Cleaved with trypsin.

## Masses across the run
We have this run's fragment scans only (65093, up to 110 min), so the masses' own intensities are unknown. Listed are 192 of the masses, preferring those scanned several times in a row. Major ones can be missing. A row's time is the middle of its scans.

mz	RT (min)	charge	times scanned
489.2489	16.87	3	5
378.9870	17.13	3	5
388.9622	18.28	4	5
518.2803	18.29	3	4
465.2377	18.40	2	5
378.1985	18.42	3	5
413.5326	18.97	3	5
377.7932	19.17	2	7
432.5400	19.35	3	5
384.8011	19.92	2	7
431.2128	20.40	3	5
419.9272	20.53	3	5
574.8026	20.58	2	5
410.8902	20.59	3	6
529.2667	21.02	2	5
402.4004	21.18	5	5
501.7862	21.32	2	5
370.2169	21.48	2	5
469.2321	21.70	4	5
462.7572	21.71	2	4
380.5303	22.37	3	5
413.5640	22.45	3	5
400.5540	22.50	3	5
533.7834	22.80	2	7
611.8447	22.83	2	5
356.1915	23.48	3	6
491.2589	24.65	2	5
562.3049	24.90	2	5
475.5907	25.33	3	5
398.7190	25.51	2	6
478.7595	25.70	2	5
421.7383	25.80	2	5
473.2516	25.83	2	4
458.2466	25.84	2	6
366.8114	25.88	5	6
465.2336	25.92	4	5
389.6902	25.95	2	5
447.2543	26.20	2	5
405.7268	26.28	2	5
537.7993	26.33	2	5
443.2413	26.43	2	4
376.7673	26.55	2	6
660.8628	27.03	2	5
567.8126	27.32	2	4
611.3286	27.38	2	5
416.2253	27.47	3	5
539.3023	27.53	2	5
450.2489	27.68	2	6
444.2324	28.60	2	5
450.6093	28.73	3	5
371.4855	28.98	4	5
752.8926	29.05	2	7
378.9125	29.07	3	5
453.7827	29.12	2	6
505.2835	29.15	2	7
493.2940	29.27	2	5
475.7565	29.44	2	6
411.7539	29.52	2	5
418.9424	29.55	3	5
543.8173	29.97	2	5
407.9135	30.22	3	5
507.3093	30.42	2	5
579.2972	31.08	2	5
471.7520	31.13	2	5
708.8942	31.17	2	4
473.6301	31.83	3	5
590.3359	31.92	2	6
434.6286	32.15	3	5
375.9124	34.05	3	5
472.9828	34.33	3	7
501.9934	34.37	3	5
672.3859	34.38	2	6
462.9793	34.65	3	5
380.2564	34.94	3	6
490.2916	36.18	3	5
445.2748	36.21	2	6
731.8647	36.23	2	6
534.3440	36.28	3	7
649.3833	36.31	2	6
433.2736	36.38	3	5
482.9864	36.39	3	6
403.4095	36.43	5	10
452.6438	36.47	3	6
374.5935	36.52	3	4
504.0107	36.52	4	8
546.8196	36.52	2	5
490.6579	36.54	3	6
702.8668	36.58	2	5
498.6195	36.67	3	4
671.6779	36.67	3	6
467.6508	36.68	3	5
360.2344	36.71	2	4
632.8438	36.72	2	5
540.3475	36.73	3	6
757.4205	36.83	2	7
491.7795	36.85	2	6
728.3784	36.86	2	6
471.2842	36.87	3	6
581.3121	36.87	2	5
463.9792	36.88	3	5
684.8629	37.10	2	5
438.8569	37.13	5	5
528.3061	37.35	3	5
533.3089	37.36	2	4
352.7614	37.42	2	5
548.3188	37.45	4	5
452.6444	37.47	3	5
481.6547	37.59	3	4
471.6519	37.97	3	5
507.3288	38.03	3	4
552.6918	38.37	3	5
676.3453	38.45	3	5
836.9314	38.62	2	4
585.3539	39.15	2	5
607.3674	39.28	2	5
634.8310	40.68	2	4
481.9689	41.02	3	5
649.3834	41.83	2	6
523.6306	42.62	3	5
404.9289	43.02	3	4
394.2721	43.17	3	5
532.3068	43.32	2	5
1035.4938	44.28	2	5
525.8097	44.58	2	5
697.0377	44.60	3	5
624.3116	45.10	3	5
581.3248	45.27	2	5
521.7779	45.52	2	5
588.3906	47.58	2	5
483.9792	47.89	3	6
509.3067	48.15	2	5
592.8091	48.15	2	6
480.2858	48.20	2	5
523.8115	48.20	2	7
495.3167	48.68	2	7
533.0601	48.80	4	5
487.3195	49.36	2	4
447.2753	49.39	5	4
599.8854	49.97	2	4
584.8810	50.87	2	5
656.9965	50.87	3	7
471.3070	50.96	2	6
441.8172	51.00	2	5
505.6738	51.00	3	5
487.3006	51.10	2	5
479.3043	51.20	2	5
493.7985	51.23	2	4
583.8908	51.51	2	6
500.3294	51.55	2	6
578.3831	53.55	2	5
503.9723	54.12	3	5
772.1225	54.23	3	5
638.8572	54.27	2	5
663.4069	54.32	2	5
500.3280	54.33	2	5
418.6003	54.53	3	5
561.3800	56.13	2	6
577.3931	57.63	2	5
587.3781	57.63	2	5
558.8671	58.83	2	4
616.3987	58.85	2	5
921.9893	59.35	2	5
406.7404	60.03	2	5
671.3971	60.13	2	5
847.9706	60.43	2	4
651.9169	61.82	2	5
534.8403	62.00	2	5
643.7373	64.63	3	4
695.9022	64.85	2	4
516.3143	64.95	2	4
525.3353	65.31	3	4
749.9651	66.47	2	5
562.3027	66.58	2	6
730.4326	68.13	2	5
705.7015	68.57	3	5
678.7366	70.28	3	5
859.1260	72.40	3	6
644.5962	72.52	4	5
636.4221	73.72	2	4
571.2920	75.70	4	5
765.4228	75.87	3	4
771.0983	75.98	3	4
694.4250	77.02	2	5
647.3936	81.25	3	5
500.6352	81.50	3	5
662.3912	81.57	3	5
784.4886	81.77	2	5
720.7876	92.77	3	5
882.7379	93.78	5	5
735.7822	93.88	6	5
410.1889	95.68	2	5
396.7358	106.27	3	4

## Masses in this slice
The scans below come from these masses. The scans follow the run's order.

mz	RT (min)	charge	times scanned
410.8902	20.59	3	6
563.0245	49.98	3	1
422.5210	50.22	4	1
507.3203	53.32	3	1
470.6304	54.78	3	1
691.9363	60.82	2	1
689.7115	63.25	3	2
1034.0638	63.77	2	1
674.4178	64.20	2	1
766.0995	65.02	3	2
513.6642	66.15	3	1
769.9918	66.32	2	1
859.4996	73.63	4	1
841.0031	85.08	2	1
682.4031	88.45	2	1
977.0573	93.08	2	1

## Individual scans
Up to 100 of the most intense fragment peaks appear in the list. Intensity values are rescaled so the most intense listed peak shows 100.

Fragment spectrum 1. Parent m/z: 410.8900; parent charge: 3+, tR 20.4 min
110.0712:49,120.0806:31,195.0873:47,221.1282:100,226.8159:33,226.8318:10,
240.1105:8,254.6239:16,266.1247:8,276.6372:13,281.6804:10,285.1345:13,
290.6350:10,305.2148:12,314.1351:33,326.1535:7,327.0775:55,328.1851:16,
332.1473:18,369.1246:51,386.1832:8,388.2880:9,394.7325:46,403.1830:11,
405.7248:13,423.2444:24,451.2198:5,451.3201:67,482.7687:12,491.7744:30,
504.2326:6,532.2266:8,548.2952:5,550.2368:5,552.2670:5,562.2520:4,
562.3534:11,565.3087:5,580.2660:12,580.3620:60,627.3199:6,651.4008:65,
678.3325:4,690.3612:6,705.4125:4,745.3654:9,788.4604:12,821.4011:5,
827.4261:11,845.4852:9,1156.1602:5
Matches: {"TFHGHAEK[TMTpro]": 0.99}
Marked peaks:
a2	221.13
y1	451.32
y3	651.40
y2	580.36
imm. H	110.07
internal HG	195.09
y4^2	394.73
imm. F	120.08
y6^2	491.77
y5^2	423.24
internal HGH	332.15
y6^3	328.19
internal FH	285.13
intact tag	305.21
b5	580.27
y4	788.46
y6-H2O^2	482.77
internal HGHA	403.18
y2-H2O	562.35
b5^2	290.64
y2-H2O^2	281.68
y5	845.49
internal GHA	266.12
b3	386.18
b6^2	326.15
a5	552.27
y7^2	565.31
b5-H2O	562.25

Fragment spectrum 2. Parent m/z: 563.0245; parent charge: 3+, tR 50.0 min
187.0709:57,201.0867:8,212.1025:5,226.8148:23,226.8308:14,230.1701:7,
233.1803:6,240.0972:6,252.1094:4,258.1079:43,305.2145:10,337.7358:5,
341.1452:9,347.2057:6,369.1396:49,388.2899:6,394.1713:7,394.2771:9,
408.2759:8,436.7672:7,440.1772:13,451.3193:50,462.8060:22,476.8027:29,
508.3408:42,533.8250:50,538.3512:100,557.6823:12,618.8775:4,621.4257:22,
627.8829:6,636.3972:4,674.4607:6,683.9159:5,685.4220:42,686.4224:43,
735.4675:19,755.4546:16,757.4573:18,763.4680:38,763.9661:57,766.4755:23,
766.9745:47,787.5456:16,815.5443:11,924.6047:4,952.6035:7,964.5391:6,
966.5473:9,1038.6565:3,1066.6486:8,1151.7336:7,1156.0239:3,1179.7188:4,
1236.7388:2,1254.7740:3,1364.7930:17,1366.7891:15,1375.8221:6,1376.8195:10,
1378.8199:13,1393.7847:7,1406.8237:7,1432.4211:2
Matches: {"[TMTpro]-RAGLLHNIGK[TMTpro]": 0.98}
Marked peaks:
b7^2	533.83
y1	451.32
b4-NH3	685.42
y2	508.34
b6^2	476.80
y3	621.43
y4	735.47
a5	787.55
b5	815.54
intact tag	305.21
b7	1066.65
b5^2	408.28
y5^2	436.77
a8	1151.73
b6	952.60
b8	1179.72
b9^2	618.88
a6	924.60
b9	1236.74

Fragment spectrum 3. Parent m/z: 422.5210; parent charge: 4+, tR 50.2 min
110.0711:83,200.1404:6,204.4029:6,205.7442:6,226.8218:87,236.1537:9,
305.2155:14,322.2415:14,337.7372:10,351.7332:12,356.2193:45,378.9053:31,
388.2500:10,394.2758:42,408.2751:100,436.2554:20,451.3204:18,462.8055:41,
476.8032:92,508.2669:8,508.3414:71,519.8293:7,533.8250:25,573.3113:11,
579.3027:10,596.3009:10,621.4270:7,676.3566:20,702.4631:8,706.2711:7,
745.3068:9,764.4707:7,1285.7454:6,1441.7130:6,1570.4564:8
Same neutral mass as scan 2, in a different charge state and at about the same time. Shared peaks include that scan's b5^2, b6^2, b7^2, y1, y2 and y3.
Matches: {"[TMTpro]-RAGLLHNIGK[TMTpro]": 0.99}
Marked peaks:
b5^2	408.28
b6^2	476.80
imm. H	110.07
y2	508.34
b7^3	356.22
b7^2	533.83
y1	451.32
intact tag	305.22
b4^2	351.73
b4	702.46
y3	621.43

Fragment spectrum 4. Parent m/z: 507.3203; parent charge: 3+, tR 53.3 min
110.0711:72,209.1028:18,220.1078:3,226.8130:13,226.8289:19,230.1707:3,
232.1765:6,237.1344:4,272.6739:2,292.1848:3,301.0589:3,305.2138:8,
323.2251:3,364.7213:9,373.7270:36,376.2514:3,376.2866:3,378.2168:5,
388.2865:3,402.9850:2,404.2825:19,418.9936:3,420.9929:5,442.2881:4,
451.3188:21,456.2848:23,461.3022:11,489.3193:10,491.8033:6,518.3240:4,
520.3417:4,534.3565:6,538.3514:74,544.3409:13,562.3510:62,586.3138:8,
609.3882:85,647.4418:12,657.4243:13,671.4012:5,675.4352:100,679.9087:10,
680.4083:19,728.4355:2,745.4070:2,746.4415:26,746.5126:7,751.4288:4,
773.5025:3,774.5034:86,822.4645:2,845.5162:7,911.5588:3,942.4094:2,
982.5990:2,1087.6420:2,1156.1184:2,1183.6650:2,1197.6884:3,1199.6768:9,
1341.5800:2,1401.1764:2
Matches: {"[TMTpro]-VGTLVHASK[TMTpro]": 0.99}
Marked peaks:
b4	675.44
b5	774.50
y3	609.39
y2	538.35
imm. H	110.07
b3	562.35
y4^2	373.73
y4	746.44
b6^2	456.28
y1	451.32
b1	404.28
internal HA	209.10
b3-H2O	544.34
b4-H2O	657.42
a4	647.44
b2	461.30
y4-H2O^2	364.72
intact tag	305.21
a5	746.51
y5	845.52
b7^2	491.80
a3	534.36
y2-H2O	520.34
internal VH	237.13
a1	376.29
b6	911.56
b7	982.60
y4-H2O	728.44

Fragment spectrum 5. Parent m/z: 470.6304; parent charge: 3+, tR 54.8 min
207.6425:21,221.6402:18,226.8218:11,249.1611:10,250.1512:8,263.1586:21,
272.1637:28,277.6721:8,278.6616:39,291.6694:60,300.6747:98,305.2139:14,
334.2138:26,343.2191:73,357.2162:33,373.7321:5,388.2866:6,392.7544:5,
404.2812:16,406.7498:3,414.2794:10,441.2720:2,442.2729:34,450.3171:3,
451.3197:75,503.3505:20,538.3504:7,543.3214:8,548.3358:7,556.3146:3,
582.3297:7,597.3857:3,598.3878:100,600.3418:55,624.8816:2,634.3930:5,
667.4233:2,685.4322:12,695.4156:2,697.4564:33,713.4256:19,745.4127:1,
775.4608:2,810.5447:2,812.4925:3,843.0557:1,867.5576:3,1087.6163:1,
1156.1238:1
Matches: {"[TMTpro]-HTGIVFK[TMTpro]": 0.99}
Marked peaks:
y2	598.39
b3^2	300.67
y1	451.32
b3-H2O^2	291.67
b3	600.34
b1	442.27
b4^2	357.22
y3	697.46
b2^2	272.16
b2-H2O^2	263.16
b4	713.43
b1^2	221.64
intact tag	305.21
a4	685.43
a1	414.28
b2	543.32
b3-H2O	582.33
b5	812.49
b5^2	406.75
y5	867.56
y4	810.54
b4-H2O	695.42

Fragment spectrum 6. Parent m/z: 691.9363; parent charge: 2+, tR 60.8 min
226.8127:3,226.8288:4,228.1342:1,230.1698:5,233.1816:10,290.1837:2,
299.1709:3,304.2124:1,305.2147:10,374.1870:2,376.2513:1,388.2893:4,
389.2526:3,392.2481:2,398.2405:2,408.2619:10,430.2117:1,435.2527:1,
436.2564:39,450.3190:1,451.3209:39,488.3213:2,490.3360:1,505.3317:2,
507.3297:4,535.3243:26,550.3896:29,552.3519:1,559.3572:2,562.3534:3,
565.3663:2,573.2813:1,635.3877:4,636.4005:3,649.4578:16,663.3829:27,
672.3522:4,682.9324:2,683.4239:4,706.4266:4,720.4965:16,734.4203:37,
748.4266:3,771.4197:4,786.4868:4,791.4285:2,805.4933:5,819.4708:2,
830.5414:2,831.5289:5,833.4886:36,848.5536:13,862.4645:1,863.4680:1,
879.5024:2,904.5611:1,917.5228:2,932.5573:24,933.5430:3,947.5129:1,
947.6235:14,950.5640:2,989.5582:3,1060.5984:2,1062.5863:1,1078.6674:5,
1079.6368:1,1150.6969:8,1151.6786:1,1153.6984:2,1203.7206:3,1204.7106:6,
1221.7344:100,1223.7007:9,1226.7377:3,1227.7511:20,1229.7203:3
Matches: {"[TMTpro]-MVQAVVK[TMTpro]": 0.99}
Marked peaks:
y1	451.32
b1	436.26
b4	734.42
b5	833.49
y2	550.39
b3	663.38
b2	535.32
b6	932.56
y3	649.46
y4	720.50
y6	947.62
y5	848.55
intact tag	305.21
a1	408.26
a5	805.49
y5-NH3	831.53
a2	507.33
a3	635.39
a4	706.43
prec-NH3^2	683.42
internal VQA	299.17
internal VQAV	398.24
prec-H2O^2	682.93
a6	904.56
internal VQ	228.13

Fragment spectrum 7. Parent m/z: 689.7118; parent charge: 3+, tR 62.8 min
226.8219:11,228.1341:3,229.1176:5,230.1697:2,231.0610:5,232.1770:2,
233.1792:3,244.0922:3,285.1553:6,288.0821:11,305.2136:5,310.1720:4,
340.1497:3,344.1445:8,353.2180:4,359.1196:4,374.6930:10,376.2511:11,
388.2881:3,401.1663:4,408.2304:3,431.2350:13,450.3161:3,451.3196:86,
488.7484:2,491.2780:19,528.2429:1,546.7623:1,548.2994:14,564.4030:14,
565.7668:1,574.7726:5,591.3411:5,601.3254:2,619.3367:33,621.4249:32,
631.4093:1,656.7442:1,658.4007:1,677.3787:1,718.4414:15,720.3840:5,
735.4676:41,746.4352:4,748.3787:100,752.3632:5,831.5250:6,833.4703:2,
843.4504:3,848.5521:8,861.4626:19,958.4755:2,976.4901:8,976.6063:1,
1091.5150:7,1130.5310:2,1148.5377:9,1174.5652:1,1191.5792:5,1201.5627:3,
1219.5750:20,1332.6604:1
Matches: {"[TMTpro]-AN[Deamidated]GAEIDDGAINGIK[TMTpro]": 0.99}
Marked peaks:
b5	748.38
y1	451.32
y4	735.47
b4	619.34
y3	621.42
b10	1219.58
b2	491.28
b6	861.46
y4-NH3	718.44
b3	548.30
y2	564.40
b1	376.25
internal DDG	288.08
b9	1148.54
internal IDD	344.14
b7	976.49
y5	848.55
b8	1091.52
y5-NH3	831.53
internal ING	285.16
a10	1191.58
intact tag	305.21
internal DD	231.06
internal ID	229.12
a5	720.38
a4	591.34
internal IDDG	401.17
internal DDGA	359.12
internal IN	228.13
b6-H2O	843.45
b10-H2O	1201.56
internal N[Deamidated]GA	244.09
b7-H2O	958.48
b4-H2O	601.33
a6	833.47
b9-H2O	1130.53
y7	976.61
b11	1332.66

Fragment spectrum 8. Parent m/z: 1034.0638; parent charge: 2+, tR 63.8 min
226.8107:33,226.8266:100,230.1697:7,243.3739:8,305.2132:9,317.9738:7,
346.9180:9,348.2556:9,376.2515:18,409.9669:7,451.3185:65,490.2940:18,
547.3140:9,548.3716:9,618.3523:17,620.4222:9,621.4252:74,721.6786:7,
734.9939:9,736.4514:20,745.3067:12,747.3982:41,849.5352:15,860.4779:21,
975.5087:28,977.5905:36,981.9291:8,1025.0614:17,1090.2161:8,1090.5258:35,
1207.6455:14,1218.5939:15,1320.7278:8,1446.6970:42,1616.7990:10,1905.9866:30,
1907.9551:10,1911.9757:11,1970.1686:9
The same neutral mass as scan 7, in a different charge state. A modification may sit on another residue here, which would move the fragments between the two sites. The peaks in common include scan 7's b1, y1 and y3.
Matches: {"[TMTpro]-ANGAEIDDGAIN[Deamidated]GIK[TMTpro]": 0.99}
Marked peaks:
y3	621.43
y1	451.32
b12	1446.70
b5	747.40
y7	977.59
b8	1090.53
b7	975.51
b6	860.48
y4	736.45
b1	376.25
b2	490.29
b4	618.35
prec-H2O^2	1025.06
b10	1218.59
y5	849.54
y9	1207.65
b14	1616.80
intact tag	305.21
a1	348.26
b3	547.31
y10	1320.73

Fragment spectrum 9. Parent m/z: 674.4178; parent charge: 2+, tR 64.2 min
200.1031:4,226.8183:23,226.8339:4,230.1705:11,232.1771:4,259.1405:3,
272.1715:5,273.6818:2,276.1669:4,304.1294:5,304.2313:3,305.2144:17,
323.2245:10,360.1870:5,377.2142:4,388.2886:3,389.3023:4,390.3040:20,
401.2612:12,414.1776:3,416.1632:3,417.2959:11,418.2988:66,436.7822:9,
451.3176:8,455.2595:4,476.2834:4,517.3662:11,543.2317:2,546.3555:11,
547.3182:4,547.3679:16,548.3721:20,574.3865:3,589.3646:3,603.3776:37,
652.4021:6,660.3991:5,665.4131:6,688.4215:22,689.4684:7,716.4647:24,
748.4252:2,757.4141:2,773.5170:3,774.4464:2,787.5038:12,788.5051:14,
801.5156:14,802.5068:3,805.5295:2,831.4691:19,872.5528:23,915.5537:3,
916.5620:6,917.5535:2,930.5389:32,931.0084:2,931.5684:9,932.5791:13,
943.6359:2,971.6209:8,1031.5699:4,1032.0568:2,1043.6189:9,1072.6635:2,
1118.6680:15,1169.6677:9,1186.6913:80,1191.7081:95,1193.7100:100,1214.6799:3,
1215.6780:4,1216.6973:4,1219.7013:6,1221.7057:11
Matches: {"[TMTpro]-LVGNLAVTTR": 0.99}
Marked peaks:
b1	418.30
y9	930.54
b6	872.55
a1	390.30
y8	831.47
intact tag	305.21
b5	801.52
b2	517.37
b7	971.62
prec-H2O^2	665.41
y3-NH3	360.19
y6	660.40
y2	276.17
y5	547.32
y4	476.28
y3	377.21
b3	574.39
y2-NH3	259.14
a5	773.52
y7-NH3	757.41
b8	1072.66
y7	774.45

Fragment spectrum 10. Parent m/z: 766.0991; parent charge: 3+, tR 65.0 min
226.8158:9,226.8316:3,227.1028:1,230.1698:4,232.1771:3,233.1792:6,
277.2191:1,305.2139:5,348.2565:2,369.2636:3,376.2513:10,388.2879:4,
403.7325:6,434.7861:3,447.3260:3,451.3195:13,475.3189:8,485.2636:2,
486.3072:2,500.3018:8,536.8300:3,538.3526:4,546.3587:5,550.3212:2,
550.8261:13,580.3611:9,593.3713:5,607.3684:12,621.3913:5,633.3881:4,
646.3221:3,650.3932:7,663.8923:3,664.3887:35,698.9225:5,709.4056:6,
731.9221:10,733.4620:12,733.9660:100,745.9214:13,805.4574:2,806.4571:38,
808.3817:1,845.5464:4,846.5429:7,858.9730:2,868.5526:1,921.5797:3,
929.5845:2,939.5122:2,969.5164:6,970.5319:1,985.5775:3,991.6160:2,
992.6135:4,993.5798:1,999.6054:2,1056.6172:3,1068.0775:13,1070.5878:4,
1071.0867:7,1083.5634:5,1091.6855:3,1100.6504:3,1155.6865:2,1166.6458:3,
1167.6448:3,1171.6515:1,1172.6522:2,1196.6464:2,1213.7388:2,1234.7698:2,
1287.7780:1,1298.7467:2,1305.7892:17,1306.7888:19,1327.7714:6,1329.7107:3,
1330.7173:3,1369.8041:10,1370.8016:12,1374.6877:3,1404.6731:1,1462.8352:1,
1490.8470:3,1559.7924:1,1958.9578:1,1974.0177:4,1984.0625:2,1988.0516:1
Matches: {"[TMTpro]-K[TMTpro]MMTLNYPEEK[TMTpro]": 0.99}
Marked peaks:
y4	806.46
b6^2	664.39
b4^2	550.83
y1	451.32
b7^2	745.92
b5^2	607.37
y2	580.36
b3^2	500.30
y3	709.41
y4^2	403.73
b6	1327.77
y5	969.52
y6	1083.56
intact tag	305.21
b1^2	369.26
b2^2	434.79
b7	1490.85
b4	1100.65
b5	1213.74
y7	1196.65
b9^2	858.97
b3	999.61
y5^2	485.26
a7	1462.84
b2	868.55

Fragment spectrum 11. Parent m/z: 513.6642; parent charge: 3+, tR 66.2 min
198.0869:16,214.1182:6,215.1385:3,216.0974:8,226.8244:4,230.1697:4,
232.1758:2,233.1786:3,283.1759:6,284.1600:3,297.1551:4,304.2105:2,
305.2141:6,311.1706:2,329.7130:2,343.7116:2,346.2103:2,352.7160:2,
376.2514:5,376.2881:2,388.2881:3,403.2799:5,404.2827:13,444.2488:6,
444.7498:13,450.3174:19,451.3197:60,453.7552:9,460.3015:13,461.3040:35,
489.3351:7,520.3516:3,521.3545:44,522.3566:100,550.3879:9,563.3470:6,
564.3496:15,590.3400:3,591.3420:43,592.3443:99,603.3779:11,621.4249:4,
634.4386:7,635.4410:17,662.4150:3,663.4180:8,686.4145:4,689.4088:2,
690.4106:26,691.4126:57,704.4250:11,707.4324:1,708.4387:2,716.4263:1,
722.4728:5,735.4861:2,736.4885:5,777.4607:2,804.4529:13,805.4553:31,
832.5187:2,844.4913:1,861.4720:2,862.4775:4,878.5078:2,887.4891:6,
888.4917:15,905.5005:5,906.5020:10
Matches: {"[TMTpro]-AINTLTAVK[TMTpro]": 0.99}
Marked peaks:
y1	451.32
b3	603.38
b4	704.43
y2	550.39
b2	489.34
intact tag	305.21
y4	722.47
b1	376.25
b4-H2O	686.41
y3	621.42
Probably mixed in: [TMTpro]-VGMVNTLAK[TMTpro], charge 3, m/z 514.32; its peaks: b2 461.30, y2 522.36, b3 592.34, y3 635.44, b4 691.41, y4 736.49, b5 805.46, b6 906.50

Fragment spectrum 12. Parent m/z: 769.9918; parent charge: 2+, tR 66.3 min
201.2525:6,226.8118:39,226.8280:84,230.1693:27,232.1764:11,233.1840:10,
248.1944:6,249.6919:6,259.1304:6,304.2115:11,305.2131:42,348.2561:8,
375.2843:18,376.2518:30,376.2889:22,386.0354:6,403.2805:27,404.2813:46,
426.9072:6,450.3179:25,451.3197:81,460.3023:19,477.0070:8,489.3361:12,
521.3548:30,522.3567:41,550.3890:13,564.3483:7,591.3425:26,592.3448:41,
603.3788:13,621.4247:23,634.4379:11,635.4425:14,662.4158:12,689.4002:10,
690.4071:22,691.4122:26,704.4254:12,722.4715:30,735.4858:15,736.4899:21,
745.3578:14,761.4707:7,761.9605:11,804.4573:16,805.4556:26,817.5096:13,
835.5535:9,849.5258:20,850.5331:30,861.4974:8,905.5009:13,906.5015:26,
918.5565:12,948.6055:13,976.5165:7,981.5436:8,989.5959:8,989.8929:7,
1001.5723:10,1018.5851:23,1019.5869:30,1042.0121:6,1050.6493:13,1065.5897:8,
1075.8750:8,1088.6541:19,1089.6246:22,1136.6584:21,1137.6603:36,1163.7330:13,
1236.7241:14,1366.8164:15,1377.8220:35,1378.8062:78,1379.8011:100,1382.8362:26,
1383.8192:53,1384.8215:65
The same neutral mass as scan 11, at another charge and at about the same time. Recurring here: scan 11's b1, b2, b3, b4, y1, y2, y3 and y4.
Matches: {"[TMTpro]-AINTLTAVK[TMTpro]": 0.99}
Marked peaks:
y1	451.32
intact tag	305.21
y4	722.47
b1	376.25
y3	621.42
b8	1088.65
y2	550.39
y7	1050.65
y8	1163.73
b5	817.51
b3	603.38
b4	704.43
b2	489.34
b6	918.56
y5	835.55
b7	989.60
a1	348.26
prec-NH3^2	761.47
Probably mixed in: [TMTpro]-VGMVNTLAK[TMTpro], charge 2, m/z 770.97; its peaks: y2 522.36, b3 592.34, y3 635.44, b4 691.41, y4 736.49, b5 805.46, y5 850.53, b6 906.50, b7 1019.59, y8 1137.66

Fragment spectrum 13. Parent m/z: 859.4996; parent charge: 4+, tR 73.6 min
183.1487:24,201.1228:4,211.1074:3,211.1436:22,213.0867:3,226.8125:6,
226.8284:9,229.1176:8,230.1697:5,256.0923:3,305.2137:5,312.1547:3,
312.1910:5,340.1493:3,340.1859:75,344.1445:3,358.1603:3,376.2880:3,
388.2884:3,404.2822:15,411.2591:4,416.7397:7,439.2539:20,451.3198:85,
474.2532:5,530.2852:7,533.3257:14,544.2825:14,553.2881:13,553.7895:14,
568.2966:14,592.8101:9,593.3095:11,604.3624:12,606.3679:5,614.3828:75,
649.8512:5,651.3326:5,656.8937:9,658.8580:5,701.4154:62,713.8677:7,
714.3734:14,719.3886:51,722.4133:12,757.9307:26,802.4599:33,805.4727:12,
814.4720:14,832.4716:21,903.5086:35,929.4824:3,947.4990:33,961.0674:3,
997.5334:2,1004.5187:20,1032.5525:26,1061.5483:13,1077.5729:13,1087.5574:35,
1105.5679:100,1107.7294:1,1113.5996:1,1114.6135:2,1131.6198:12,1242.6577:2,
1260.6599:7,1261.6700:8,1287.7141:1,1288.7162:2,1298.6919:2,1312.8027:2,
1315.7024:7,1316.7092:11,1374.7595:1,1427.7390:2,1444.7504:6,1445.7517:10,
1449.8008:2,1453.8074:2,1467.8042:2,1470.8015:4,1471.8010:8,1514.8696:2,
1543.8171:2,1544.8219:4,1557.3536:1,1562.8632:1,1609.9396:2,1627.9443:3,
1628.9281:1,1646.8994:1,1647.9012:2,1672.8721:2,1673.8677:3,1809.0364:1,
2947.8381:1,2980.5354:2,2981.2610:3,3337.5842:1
Matches: {"[TMTpro]-TK[TMTpro]LEMTMALPTPEAAQETK[TMTpro]K[TMTpro]": 0.90}
Marked peaks:
y1	451.32
b8^2	757.93
b9^2	814.47
y9^2	805.47
b7^2	722.41
b6^2	656.89
b5^2	606.37
intact tag	305.21
b9	1627.94
y12^2	961.07
y17^2	1242.66
y9	1609.94
b8	1514.87

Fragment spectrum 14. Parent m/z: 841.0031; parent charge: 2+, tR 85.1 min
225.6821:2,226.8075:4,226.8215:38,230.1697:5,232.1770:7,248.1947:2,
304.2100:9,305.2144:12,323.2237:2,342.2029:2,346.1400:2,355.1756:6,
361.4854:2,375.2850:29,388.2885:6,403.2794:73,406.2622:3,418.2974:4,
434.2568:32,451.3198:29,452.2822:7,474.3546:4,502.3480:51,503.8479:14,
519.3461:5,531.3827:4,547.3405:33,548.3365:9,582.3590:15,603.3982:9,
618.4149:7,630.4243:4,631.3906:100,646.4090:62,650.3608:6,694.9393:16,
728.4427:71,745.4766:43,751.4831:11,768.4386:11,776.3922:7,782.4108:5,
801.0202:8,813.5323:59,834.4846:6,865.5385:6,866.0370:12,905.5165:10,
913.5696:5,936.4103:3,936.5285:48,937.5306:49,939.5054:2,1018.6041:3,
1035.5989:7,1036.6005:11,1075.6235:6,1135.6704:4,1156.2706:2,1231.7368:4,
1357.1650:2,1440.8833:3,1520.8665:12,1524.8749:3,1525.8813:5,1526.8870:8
Matches: {"[TMTpro]-ELVVPAWMK[TMTpro]": 0.99}
Marked peaks:
b3	646.41
y5 iso1	937.53
y5	936.53
b4	745.48
b2	547.34
b1	434.26
y1	451.32
y2	582.36
intact tag	305.21
y3	768.44
y6	1035.60
a3	618.41
internal PAW	355.18
b6	913.57
a2	519.35
a1	406.26

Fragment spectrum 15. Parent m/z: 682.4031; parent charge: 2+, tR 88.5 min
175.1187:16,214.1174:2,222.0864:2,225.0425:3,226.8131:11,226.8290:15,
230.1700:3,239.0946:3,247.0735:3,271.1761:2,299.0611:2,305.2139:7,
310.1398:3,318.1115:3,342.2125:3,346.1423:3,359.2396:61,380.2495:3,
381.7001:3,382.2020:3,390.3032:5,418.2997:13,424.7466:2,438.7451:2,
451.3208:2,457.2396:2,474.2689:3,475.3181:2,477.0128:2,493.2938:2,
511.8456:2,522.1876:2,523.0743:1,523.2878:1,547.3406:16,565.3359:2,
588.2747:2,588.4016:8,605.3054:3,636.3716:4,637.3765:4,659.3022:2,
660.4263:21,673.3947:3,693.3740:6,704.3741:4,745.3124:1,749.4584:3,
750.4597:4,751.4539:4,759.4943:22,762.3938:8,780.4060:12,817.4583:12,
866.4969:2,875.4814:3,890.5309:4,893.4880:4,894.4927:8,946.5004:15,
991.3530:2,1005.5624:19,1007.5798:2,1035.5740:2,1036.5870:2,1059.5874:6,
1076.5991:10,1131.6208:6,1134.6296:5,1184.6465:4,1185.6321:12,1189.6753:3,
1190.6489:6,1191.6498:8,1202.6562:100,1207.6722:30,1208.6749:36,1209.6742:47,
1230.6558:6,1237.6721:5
Matches: {"[TMTpro]-IEIVMDALR": 0.99}
Marked peaks:
y3	359.24
b4	759.49
b3	660.43
b6	1005.56
y1	175.12
b2	547.34
y8	946.50
b1	418.30
y7	817.46
b7	1076.60
intact tag	305.21
a1	390.30
y6	704.37
b5	890.53
internal VMD	346.14
prec-H2O^2	673.39
b8	1189.68
y4	474.27
internal MDA	318.11
y5	605.31
y3-NH3	342.21
y5-NH3	588.27
y2-NH3	271.18
y4-NH3	457.24

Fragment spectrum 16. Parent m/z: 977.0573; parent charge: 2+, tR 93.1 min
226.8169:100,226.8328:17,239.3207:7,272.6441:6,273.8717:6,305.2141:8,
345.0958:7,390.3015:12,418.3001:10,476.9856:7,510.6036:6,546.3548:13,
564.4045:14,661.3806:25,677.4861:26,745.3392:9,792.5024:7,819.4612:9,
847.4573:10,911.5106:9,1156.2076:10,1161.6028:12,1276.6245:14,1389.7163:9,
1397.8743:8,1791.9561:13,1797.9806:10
Matches: {"[TMTpro]-LQDWWQDLK[TMTpro]L": 0.99}
Marked peaks:
y3	677.49
b3	661.38
b7	1276.62
y2	564.40
b2	546.35
b6	1161.60
a1	390.30
b1	418.30
b4	847.46
b8	1389.72
a4	819.46
b9^2	911.51
intact tag	305.21
y4	792.50

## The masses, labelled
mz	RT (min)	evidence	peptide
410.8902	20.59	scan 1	TFHGHAEK[TMTpro]
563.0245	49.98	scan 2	[TMTpro]-RAGLLHNIGK[TMTpro]
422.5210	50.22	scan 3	[TMTpro]-RAGLLHNIGK[TMTpro]
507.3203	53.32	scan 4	[TMTpro]-VGTLVHASK[TMTpro]
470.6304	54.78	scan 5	[TMTpro]-HTGIVFK[TMTpro]
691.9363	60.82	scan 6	[TMTpro]-MVQAVVK[TMTpro]
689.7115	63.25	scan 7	[TMTpro]-AN[Deamidated]GAEIDDGAINGIK[TMTpro]
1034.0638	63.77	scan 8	[TMTpro]-ANGAEIDDGAIN[Deamidated]GIK[TMTpro]
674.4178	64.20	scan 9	[TMTpro]-LVGNLAVTTR
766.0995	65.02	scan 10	[TMTpro]-K[TMTpro]MMTLNYPEEK[TMTpro]
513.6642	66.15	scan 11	[TMTpro]-AINTLTAVK[TMTpro]
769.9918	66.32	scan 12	[TMTpro]-AINTLTAVK[TMTpro]
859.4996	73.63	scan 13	[TMTpro]-TK[TMTpro]LEMTMALPTPEAAQETK[TMTpro]K[TMTpro]
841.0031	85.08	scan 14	[TMTpro]-ELVVPAWMK[TMTpro]
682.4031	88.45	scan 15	[TMTpro]-IEIVMDALR
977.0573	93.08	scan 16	[TMTpro]-LQDWWQDLK[TMTpro]L